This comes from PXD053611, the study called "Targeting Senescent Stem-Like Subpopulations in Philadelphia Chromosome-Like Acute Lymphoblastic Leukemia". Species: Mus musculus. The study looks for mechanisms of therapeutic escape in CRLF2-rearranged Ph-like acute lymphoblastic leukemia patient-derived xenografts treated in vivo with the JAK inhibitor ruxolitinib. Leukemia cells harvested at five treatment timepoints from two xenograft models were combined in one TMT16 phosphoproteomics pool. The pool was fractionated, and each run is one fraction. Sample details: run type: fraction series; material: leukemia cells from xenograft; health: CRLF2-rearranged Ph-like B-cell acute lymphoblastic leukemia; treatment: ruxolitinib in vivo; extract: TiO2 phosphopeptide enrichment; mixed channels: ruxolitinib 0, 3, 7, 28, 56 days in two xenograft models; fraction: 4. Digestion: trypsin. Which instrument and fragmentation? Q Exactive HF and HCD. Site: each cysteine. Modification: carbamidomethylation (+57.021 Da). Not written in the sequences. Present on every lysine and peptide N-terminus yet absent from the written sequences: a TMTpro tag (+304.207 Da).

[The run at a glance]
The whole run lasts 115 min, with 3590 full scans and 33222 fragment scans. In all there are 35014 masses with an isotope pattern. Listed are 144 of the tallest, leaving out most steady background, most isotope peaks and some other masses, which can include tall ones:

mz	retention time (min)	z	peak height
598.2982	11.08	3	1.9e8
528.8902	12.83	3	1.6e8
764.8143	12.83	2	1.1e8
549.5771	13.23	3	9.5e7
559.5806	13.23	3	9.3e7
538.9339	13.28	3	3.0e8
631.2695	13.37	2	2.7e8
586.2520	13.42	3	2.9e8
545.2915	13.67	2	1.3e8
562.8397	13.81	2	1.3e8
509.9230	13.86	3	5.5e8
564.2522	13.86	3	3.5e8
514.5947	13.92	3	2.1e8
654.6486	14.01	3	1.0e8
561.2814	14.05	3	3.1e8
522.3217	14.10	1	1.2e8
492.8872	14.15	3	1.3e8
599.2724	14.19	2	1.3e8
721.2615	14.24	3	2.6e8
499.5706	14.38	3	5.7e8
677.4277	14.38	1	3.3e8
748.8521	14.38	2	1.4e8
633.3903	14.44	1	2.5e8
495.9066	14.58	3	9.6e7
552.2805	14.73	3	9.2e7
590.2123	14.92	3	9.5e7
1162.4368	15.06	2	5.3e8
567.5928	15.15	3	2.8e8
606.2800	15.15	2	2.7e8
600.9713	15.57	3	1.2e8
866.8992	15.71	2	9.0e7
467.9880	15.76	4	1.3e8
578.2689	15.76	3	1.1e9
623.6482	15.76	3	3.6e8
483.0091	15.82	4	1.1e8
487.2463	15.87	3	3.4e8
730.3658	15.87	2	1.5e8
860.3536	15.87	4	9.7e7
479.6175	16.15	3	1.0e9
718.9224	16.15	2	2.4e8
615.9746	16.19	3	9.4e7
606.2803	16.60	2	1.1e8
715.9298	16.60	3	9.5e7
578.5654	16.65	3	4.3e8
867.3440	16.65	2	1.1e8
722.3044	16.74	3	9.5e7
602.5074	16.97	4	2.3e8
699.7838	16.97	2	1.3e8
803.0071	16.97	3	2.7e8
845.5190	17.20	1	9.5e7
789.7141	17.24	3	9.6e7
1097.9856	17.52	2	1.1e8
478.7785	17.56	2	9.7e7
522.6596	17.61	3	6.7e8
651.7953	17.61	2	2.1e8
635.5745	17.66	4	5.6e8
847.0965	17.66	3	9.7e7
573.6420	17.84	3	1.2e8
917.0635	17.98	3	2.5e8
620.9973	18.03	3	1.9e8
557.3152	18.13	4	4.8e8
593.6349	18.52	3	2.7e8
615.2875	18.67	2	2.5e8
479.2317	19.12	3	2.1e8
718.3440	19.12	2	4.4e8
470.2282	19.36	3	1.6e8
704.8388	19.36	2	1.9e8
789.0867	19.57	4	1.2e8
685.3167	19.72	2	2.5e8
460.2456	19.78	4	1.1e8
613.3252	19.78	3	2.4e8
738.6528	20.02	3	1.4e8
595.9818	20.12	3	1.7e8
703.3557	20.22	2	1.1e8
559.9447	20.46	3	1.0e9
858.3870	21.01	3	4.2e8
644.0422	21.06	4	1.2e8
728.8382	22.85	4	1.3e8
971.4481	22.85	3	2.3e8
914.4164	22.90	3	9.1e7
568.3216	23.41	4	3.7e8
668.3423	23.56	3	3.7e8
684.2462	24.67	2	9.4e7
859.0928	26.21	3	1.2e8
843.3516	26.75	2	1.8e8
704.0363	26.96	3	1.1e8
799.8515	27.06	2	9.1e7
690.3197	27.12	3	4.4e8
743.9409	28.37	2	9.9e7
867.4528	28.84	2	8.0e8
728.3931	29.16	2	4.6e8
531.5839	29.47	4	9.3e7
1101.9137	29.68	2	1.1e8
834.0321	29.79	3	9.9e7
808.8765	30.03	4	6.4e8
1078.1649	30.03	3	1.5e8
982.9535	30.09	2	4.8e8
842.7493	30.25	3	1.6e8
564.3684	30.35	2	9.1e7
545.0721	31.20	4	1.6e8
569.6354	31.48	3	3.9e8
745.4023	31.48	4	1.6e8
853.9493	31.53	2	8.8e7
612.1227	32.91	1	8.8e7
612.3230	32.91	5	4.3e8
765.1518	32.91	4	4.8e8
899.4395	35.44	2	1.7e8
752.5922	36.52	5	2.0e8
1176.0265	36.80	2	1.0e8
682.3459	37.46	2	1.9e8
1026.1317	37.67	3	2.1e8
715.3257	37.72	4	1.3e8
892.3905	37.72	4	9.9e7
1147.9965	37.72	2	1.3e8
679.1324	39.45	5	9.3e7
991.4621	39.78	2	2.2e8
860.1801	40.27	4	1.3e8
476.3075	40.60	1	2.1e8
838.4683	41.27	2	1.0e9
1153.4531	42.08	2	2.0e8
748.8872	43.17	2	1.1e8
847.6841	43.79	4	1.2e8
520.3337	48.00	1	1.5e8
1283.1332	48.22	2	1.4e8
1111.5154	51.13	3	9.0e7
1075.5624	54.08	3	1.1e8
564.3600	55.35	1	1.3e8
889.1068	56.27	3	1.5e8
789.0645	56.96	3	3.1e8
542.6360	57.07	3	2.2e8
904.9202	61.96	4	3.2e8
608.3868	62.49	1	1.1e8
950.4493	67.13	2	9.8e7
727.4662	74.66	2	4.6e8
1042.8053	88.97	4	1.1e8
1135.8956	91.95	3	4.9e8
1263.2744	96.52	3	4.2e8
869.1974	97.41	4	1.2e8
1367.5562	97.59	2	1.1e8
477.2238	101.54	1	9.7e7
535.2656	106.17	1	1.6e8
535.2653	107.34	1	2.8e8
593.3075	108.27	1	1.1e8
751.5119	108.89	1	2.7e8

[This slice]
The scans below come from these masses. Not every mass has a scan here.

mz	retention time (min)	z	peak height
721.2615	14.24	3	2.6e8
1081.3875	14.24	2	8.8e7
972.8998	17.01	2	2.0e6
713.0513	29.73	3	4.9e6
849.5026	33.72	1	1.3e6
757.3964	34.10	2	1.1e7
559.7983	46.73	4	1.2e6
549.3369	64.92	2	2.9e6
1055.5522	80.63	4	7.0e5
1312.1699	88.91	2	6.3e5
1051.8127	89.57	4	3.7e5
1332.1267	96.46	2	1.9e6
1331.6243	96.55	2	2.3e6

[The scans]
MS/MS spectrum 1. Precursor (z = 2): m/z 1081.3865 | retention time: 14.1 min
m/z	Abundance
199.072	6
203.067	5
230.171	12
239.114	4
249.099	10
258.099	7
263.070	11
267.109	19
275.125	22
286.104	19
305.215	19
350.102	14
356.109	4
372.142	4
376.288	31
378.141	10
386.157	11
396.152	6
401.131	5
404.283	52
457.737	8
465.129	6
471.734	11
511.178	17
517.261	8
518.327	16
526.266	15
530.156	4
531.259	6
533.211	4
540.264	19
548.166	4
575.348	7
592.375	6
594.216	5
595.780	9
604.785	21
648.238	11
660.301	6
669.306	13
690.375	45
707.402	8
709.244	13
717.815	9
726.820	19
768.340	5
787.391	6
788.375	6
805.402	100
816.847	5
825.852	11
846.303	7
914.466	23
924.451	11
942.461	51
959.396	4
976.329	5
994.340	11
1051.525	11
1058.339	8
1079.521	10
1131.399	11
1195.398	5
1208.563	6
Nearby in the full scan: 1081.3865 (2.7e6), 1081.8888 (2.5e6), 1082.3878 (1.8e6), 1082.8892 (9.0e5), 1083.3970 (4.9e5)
Peak annotations: b1 +V (404.283); b2 +N (518.327); b3 +G (575.348); b4 +D (690.375); b5 +D (805.402); b6 +H (942.461); b7 +H (1079.521); b7++ (540.264); b8 +E (1208.563); b8++ (604.785); b9++ +E (669.306); b10++ +D (726.820); y2-H3PO4 (203.067); y3-H3PO4 (350.102); y4-H3PO4 (465.129); b5-H2O (787.391); b5-NH3 (788.375); b6-H2O (924.451); b7-H2O++ (531.259); b8-H2O++ (595.780); b9-H2O++ (660.301); b10-H2O++ (717.815); a1 (376.288); a6 (914.466); a7 (1051.525); int. HE-CO (239.114); int. HE-H2O (249.099); int. DM(+15.99) (263.070); int. HE (267.109); int. HH (275.125); int. HEE-H2O (378.141); int. HEE (396.152); int. HEED (511.178); int. HHEE (533.211); whole tag (305.215)
Potential peptides:
  VNGDDHHEEDM(+15.99)DM(+15.99)S(+79.97)D	0.99

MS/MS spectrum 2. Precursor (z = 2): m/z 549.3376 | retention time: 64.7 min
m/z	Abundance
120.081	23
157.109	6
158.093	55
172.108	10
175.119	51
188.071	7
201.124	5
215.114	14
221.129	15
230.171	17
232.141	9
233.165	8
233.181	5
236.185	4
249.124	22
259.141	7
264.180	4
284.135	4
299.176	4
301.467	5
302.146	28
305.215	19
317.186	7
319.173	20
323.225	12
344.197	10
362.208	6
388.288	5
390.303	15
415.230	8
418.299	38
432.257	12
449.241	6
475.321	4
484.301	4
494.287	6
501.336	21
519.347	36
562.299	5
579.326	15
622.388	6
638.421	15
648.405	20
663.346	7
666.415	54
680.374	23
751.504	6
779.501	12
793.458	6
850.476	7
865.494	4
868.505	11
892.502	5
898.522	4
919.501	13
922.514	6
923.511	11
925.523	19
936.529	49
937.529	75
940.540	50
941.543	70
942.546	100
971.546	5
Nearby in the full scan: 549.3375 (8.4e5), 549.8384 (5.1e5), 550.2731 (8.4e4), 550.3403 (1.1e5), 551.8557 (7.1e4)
Peak annotations: y1 +R (175.119); y2 +G (232.141); y3 +S (319.173); y4 +I (432.257); y5 +F (579.326); y6 +T (680.374); b1 +L (418.299); b2 +T (519.347); b3 +F (666.415); b4 +I (779.501); y1-H2O (157.109); y1-NH3 (158.093); y2-NH3 (215.114); y3-NH3 (302.146); y4-NH3 (415.230); y5-NH3 (562.299); y6-NH3 (663.346); b2-H2O (501.336); b3-H2O (648.405); a1 (390.303); a3 (638.421); a4 (751.504); int. IS (201.124); int. TF-CO (221.129); int. TF (249.124); int. TFI-H2O (344.197); int. TFI (362.208); int. TFIS (449.241); imm. F (120.081); whole tag (305.215)
Potential peptides:
  LTFISGR	0.99

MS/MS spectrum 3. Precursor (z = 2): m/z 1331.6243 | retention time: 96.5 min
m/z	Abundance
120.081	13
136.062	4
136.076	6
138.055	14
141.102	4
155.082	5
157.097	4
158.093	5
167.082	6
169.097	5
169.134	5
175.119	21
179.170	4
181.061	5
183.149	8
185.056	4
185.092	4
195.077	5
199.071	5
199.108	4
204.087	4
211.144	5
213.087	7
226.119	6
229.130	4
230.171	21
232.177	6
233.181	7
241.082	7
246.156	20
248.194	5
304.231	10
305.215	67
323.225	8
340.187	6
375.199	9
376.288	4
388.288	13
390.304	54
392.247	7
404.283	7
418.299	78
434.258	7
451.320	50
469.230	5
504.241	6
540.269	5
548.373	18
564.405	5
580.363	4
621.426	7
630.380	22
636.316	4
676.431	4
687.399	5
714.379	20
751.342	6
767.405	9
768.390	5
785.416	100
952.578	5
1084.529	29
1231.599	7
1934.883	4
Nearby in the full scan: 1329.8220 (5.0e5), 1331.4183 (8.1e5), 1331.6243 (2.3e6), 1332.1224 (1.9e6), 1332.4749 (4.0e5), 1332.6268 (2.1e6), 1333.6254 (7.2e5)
Peak annotations: y1 +R (175.119); y2 +A (246.156); y3 +E (375.199); y4 +E (504.241); y6 +PL (714.379); y7 +A (785.416); y10 +PSD (1084.529); y11 +F (1231.599); b1 +L (418.299); b3 +PD (630.380); b4 +G (687.399); y1-NH3 (158.093); y2-NH3 (229.130); y7-H2O (767.405); y7-NH3 (768.390); y18-H3PO4 (1934.883); a1 (390.304); int. AP-CO (141.102); int. PS-CO (157.097); int. PS-H2O (167.082); int. AP (169.097); int. PL-CO (183.149); int. PS (185.092); int. PL (211.144); int. PD (213.087); int. PLE (340.187); int. PLEE (469.230); int. PLEEA (540.269); imm. F (120.081); whole tag (305.215)
Potential peptides:
  LPDGS(+79.97)SFTNQFPSDAPLEEAR	0.45
  LPDGSS(+79.97)FTNQFPSDAPLEEAR	0.40
  LPDGSSFT(+79.97)NQFPSDAPLEEAR	0.15
Localization is not certain.

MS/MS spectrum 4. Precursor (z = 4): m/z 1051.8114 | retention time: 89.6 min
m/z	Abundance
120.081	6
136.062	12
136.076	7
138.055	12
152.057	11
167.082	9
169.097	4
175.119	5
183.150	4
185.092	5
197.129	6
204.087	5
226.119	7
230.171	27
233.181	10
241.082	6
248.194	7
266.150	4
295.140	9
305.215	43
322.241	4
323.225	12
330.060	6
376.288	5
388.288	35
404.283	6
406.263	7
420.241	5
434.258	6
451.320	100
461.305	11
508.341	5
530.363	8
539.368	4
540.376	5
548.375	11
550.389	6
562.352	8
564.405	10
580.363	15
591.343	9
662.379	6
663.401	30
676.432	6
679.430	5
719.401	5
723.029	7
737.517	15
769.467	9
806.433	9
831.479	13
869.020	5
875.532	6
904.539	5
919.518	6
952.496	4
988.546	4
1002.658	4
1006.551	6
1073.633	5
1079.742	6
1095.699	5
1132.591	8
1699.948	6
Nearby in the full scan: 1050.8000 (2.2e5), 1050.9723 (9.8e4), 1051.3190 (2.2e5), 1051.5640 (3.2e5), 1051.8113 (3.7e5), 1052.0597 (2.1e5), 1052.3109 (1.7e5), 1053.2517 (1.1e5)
Peak annotations: y1 +K (451.320); y3 +PD (663.401); y4 +K (1095.699); y8++ (769.467); b1 +T (406.263); b3 +GQ (591.343); b4 +A (662.379); b5 +G (719.401); b6 +S (806.433); b7 +L (919.518); b8 +S (1006.551); b8-H2O (988.546); b10-H3PO4 (1132.591); b12-H3PO4++ (831.479); int. PIMTK (875.532); imm. F (120.081); whole tag (305.215)
Potential peptides:
  TGQAGSLSGS(+79.97)PKPFS(+79.97)PQAPTPIMTKPDK isolated at M+2	0.55
  TGQAGSLSGS(+79.97)PKPFSPQAPT(+79.97)PIMTKPDK isolated at M+2	0.30
  another sequence or form	0.15
Localization is not certain.

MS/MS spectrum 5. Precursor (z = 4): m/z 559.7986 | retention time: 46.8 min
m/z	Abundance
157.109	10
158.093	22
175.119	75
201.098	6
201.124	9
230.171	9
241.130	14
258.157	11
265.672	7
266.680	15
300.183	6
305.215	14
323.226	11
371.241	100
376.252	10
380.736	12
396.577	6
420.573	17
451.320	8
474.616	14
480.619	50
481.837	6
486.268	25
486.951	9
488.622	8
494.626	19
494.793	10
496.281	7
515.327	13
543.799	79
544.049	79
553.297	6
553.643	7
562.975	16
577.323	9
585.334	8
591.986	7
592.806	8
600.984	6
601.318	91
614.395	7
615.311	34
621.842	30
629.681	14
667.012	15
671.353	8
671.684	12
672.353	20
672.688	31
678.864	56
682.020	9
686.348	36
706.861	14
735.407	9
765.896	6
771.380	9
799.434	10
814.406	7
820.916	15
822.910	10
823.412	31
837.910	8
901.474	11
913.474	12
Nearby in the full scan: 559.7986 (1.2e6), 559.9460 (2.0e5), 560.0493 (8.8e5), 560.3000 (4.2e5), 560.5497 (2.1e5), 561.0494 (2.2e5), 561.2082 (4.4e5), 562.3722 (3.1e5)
Peak annotations: y1 +R (175.119); b1 +A (376.252); b2++ +R (266.680); b4++ +VE (380.736); b6++ +VE (494.793); b8+++ +RD (420.573); b10+++ +NL (496.281); b12+++ +AE (562.975); b13++ +D (901.474); b13+++ (601.318); y1-H2O (157.109); y1-NH3 (158.093); y2-CH4SO (258.157); y3-CH4SO (371.241); y4-CH4SO (486.268); y5-CH4SO (615.311); y6-CH4SO (686.348); y7-CH4SO (799.434); y8-CH4SO (913.474); b2-NH3 (515.327); b3-NH3 (614.395); b8-NH3++ (621.842); b9-NH3++ (678.864); b10-NH3++ (735.407); precursor-CH4SO++++ (543.799); whole tag (305.215); precursor-CH4SO++++ M+1 (544.049)
Potential peptides:
  ARVEVERDNLAEDIM(+15.99)R	0.99

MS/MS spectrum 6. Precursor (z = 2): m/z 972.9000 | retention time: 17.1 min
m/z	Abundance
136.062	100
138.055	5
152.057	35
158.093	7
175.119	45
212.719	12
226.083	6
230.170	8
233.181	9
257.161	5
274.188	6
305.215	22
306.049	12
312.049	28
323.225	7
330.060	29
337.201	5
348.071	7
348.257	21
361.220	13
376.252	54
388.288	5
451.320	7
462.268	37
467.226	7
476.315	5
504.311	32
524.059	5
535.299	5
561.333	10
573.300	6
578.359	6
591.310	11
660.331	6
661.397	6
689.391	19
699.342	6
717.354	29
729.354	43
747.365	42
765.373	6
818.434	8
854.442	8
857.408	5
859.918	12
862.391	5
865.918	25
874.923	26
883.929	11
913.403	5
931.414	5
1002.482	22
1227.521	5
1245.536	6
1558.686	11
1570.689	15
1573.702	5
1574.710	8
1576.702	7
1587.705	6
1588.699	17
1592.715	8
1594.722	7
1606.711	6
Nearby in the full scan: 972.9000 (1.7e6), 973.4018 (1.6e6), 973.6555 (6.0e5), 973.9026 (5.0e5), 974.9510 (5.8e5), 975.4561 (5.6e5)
Peak annotations: y1 +R (175.119); y2 +V (274.188); y3 +S (361.220); y4 +T (462.268); y5 +E (591.310); b1 +A (376.252); b2 +Q (504.311); b3 +G (561.333); b4 +Q (689.391); b5 +E (818.434); y1-NH3 (158.093); y2-NH3 (257.161); y5-H2O (573.300); y6-H3PO4 (660.331); y7-H3PO4 (747.365); y8-H3PO4 (862.391); b7-H3PO4 (1002.482); a1 (348.257); a2 (476.315); a4 (661.397); whole tag (305.215)
Potential peptides:
  AQGQES(+79.97)DSS(+79.97)ETSVR	0.95

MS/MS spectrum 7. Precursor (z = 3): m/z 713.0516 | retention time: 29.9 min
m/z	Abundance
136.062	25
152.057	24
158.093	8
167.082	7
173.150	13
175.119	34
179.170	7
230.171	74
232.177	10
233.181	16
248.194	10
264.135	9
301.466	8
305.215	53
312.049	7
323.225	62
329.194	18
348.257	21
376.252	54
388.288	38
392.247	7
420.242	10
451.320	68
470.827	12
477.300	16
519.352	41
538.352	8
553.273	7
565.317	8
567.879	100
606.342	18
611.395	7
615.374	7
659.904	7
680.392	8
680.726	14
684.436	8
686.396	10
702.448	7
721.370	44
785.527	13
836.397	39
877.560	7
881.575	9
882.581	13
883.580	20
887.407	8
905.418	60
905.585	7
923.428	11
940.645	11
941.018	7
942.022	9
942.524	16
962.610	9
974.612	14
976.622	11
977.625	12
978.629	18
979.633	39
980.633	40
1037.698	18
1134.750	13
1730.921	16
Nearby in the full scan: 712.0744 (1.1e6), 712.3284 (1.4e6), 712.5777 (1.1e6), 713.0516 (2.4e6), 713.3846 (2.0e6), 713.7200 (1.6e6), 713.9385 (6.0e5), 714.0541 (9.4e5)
Peak annotations: y1 +K (451.320); y3 +GK (940.645); y3++ (470.827); y4 +P (1037.698); y4++ (519.352); y5 +P (1134.750); y5++ (567.879); b1 +A (376.252); b2 +T (477.300); b3 +E (606.342); b4 +D (721.370); b5 +D (836.397); y7-H3PO4++ (659.904); b6-H3PO4 (905.418); a1 (348.257); precursor-H3PO4+++ (680.392); int. PPGK (684.436); whole tag (305.215); precursor-H3PO4+++ M+1 (680.726)
Potential peptides:
  ATEDDS(+79.97)PPGKK	0.99

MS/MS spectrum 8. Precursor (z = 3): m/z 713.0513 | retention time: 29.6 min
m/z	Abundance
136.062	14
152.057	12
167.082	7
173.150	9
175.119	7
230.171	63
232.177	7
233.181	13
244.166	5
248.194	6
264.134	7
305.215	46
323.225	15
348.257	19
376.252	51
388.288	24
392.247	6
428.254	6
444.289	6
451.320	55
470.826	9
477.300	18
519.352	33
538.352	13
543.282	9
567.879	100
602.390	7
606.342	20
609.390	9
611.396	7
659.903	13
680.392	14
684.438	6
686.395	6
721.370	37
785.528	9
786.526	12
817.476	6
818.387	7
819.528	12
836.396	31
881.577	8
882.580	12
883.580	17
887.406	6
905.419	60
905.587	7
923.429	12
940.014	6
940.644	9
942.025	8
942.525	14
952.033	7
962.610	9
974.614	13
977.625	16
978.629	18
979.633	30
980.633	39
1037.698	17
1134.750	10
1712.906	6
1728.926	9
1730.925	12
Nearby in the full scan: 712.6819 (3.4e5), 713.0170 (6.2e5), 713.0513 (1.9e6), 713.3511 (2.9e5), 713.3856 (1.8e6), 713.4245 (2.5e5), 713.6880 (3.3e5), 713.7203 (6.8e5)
Same precursor as scan 7 and at about the same time. Recurring here: that scan's b5, y1, y3, y3++, y4, y4++, y5 and y5++.
Peak annotations: y1 +K (451.320); y3 +GK (940.644); y3++ (470.826); y4 +P (1037.698); y4++ (519.352); y5 +P (1134.750); y5++ (567.879); b1 +A (376.252); b2 +T (477.300); b3 +E (606.342); b4 +D (721.370); b5 +D (836.396); y6-H3PO4++ (602.390); y7-H3PO4++ (659.903); b5-H2O (818.387); b6-H3PO4 (905.419); a1 (348.257); precursor-H3PO4+++ (680.392); int. PPGK (684.438); whole tag (305.215)
Potential peptides:
  ATEDDS(+79.97)PPGKK	0.99

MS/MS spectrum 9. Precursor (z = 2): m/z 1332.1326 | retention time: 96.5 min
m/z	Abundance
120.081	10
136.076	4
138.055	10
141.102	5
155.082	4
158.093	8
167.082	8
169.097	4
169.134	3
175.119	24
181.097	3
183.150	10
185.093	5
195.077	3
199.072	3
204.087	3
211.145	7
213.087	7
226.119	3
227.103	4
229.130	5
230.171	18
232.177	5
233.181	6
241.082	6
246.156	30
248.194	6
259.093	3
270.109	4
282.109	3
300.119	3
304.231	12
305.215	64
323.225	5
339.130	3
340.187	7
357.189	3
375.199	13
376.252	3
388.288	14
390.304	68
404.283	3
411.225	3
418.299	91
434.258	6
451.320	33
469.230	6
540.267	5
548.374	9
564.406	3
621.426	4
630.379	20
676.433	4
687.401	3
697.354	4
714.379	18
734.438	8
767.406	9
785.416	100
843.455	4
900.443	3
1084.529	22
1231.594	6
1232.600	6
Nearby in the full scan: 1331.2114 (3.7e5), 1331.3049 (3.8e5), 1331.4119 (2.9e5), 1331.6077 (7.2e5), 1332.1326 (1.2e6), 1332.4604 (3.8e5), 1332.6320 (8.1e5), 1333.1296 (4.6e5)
Peak annotations: y1 +R (175.119); y2 +A (246.156); y3 +E (375.199); y6 +PLE (714.379); y7 +A (785.416); y8 +D (900.443); y10 +PS (1084.529); y11 +F (1231.594); b1 +L (418.299); b3 +PD (630.379); b4 +G (687.401); y1-NH3 (158.093); y2-NH3 (229.130); y3-H2O (357.189); y6-NH3 (697.354); y7-H2O (767.406); b6-H3PO4 (843.455); a1 (390.304); int. AP-CO (141.102); int. PS-H2O (167.082); int. AP (169.097); int. PL-CO (183.150); int. PS (185.093); int. PL (211.145); int. PD (213.087); int. EE-H2O (241.082); int. EE (259.093); int. PDG (270.109); int. PSD-H2O (282.109); int. PSD (300.119); int. PLE (340.187); int. APLE (411.225); int. PLEE (469.230); int. PLEEA (540.267); imm. F (120.081); whole tag (305.215); y11 M+1 (1232.600)
Potential peptides:
  LPDGSS(+79.97)FTNQFPSDAPLEEAR isolated at M+1	0.45
  LPDGS(+79.97)SFTNQFPSDAPLEEAR isolated at M+1	0.30
  LPDGSSFT(+79.97)NQFPSDAPLEEAR isolated at M+1	0.15
Localization is not certain.

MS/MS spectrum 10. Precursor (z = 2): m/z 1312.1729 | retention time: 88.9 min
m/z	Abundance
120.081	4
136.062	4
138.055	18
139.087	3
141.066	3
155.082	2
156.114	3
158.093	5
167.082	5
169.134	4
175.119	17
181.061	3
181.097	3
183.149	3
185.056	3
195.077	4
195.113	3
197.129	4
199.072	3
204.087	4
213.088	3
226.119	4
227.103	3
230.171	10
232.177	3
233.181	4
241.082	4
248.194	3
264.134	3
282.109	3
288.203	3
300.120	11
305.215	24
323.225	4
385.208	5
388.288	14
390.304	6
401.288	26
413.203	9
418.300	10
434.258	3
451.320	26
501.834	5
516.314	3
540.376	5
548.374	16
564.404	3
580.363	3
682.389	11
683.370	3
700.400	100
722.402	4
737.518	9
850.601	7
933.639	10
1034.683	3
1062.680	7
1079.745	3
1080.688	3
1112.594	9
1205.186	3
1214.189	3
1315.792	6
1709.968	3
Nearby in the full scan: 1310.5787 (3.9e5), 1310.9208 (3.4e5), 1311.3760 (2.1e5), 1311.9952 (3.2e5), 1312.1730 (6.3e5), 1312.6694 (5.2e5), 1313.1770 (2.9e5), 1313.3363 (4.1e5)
Peak annotations: y1 +R (175.119); y2 +I (288.203); y3 +I (401.288); y4 +D (516.314); y6 +PS (700.400); y10 (1112.594); b1 +I (418.300); b2 +K (850.601); b4 +TE (1080.688); y1-NH3 (158.093); y6-H2O (682.389); y6-NH3 (683.370); b3-H2O (933.639); b4-H2O (1062.680); a1 (390.304); int. DP (213.088); int. EP (227.103); int. SDP-H2O (282.109); int. SDP (300.120); int. PLSD (413.203); whole tag (305.215)
Potential peptides:
  IKTEPS(+79.97)S(+79.97)PLSDPSDIIR	0.75
  IKT(+79.97)EPSS(+79.97)PLSDPSDIIR	0.20
  IKT(+79.97)EPS(+79.97)SPLSDPSDIIR	0.05
Localization is not certain.

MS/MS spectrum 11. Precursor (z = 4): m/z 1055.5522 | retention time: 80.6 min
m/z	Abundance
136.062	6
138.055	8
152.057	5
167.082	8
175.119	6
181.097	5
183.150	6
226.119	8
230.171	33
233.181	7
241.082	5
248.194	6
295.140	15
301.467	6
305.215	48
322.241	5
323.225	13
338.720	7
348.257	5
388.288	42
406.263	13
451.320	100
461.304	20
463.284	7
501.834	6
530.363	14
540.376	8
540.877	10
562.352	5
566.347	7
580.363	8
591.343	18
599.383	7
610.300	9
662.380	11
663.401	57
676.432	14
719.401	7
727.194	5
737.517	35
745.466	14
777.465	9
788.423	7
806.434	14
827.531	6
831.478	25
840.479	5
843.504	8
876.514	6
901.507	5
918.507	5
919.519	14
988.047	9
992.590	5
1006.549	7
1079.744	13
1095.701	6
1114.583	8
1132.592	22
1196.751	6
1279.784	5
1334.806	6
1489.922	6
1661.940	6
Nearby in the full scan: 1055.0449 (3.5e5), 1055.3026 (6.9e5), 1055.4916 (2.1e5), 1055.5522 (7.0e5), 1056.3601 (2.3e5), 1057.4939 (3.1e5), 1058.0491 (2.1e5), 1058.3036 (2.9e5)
Peak annotations: y1 +K (451.320); y2 +D (566.347); y3 +P (663.401); y4 +K (1095.701); y5 +T (1196.751); y8++ +PIM(+15.99) (777.465); y10++ +PT (876.514); b1 +T (406.263); b2 +G (463.284); b3 +Q (591.343); b4 +A (662.380); b5 +G (719.401); b6 +S (806.434); b7 +L (919.519); b8 +S (1006.549); y6-CH4SO (1279.784); y8-CH4SO (1489.922); y8-CH4SO++ (745.466); b6-H2O (788.423); b7-H2O (901.507); b10-H3PO4 (1132.592); b12-H3PO4 (1661.940); b12-H3PO4++ (831.478); int. PQ (226.119); int. PK (530.363); whole tag (305.215)
Potential peptides:
  TGQAGSLSGS(+79.97)PKPFS(+79.97)PQAPTPIM(+15.99)TKPDK isolated at M+1	0.85
  another sequence or form	0.15

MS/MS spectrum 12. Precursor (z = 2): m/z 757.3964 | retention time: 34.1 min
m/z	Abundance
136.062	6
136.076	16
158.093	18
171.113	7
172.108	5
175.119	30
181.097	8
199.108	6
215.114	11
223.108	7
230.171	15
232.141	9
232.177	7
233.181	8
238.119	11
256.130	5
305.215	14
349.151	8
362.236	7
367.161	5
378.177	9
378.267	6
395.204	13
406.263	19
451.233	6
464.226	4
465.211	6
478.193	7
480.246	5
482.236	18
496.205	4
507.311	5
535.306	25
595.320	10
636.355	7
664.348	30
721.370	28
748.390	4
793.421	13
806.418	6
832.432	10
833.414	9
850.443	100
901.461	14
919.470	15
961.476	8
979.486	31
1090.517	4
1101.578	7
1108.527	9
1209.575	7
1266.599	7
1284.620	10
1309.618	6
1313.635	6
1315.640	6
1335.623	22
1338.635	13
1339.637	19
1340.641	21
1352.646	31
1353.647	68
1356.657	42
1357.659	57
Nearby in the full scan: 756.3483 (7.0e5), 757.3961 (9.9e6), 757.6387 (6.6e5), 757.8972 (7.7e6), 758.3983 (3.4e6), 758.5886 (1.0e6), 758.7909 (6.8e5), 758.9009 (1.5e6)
Peak annotations: y1 +R (175.119); y2 +G (232.141); y3 +Y (395.204); y4 +S (482.236); y5 +L (595.320); y7 +PT (793.421); y8 +G (850.443); y9 +E (979.486); y10 +E (1108.527); b1 +T (406.263); b2 +E (535.306); b3 +E (664.348); b4 +G (721.370); b6 +PT (919.470); y1-NH3 (158.093); y2-NH3 (215.114); y3-NH3 (378.177); y4-H2O (464.226); y4-NH3 (465.211); y8-H2O (832.432); y8-NH3 (833.414); y9-H2O (961.476); y10-H2O (1090.517); b6-H2O (901.461); b8-H2O (1101.578); a1 (378.267); a2 (507.311); a3 (636.355); precursor-H2O++ (748.390); int. PT-CO (171.113); int. PT-H2O (181.097); int. PT (199.108); int. GPT-H2O (238.119); int. GPT (256.130); imm. Y (136.076); whole tag (305.215)
Potential peptides:
  TEEGPTLSYGR	0.99

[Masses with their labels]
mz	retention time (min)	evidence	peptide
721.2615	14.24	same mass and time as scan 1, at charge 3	VNGDDHHEEDM(+15.99)DM(+15.99)S(+79.97)D
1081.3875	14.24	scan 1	VNGDDHHEEDM(+15.99)DM(+15.99)S(+79.97)D
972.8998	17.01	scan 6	AQGQES(+79.97)DSS(+79.97)ETSVR
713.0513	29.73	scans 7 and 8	ATEDDS(+79.97)PPGKK
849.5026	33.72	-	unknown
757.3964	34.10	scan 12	TEEGPTLSYGR
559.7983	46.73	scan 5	ARVEVERDNLAEDIM(+15.99)R
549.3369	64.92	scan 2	LTFISGR
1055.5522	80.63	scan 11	TGQAGSLSGS(+79.97)PKPFS(+79.97)PQAPTPIM(+15.99)TKPDK isolated at M+1
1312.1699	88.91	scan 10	IKTEPS(+79.97)S(+79.97)PLSDPSDIIR (site uncertain)
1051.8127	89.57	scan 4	TGQAGSLSGS(+79.97)PKPFS(+79.97)PQAPTPIMTKPDK isolated at M+2 (site uncertain)
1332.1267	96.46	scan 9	LPDGSS(+79.97)FTNQFPSDAPLEEAR isolated at M+1 (site uncertain)
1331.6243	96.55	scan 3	LPDGS(+79.97)SFTNQFPSDAPLEEAR (site uncertain)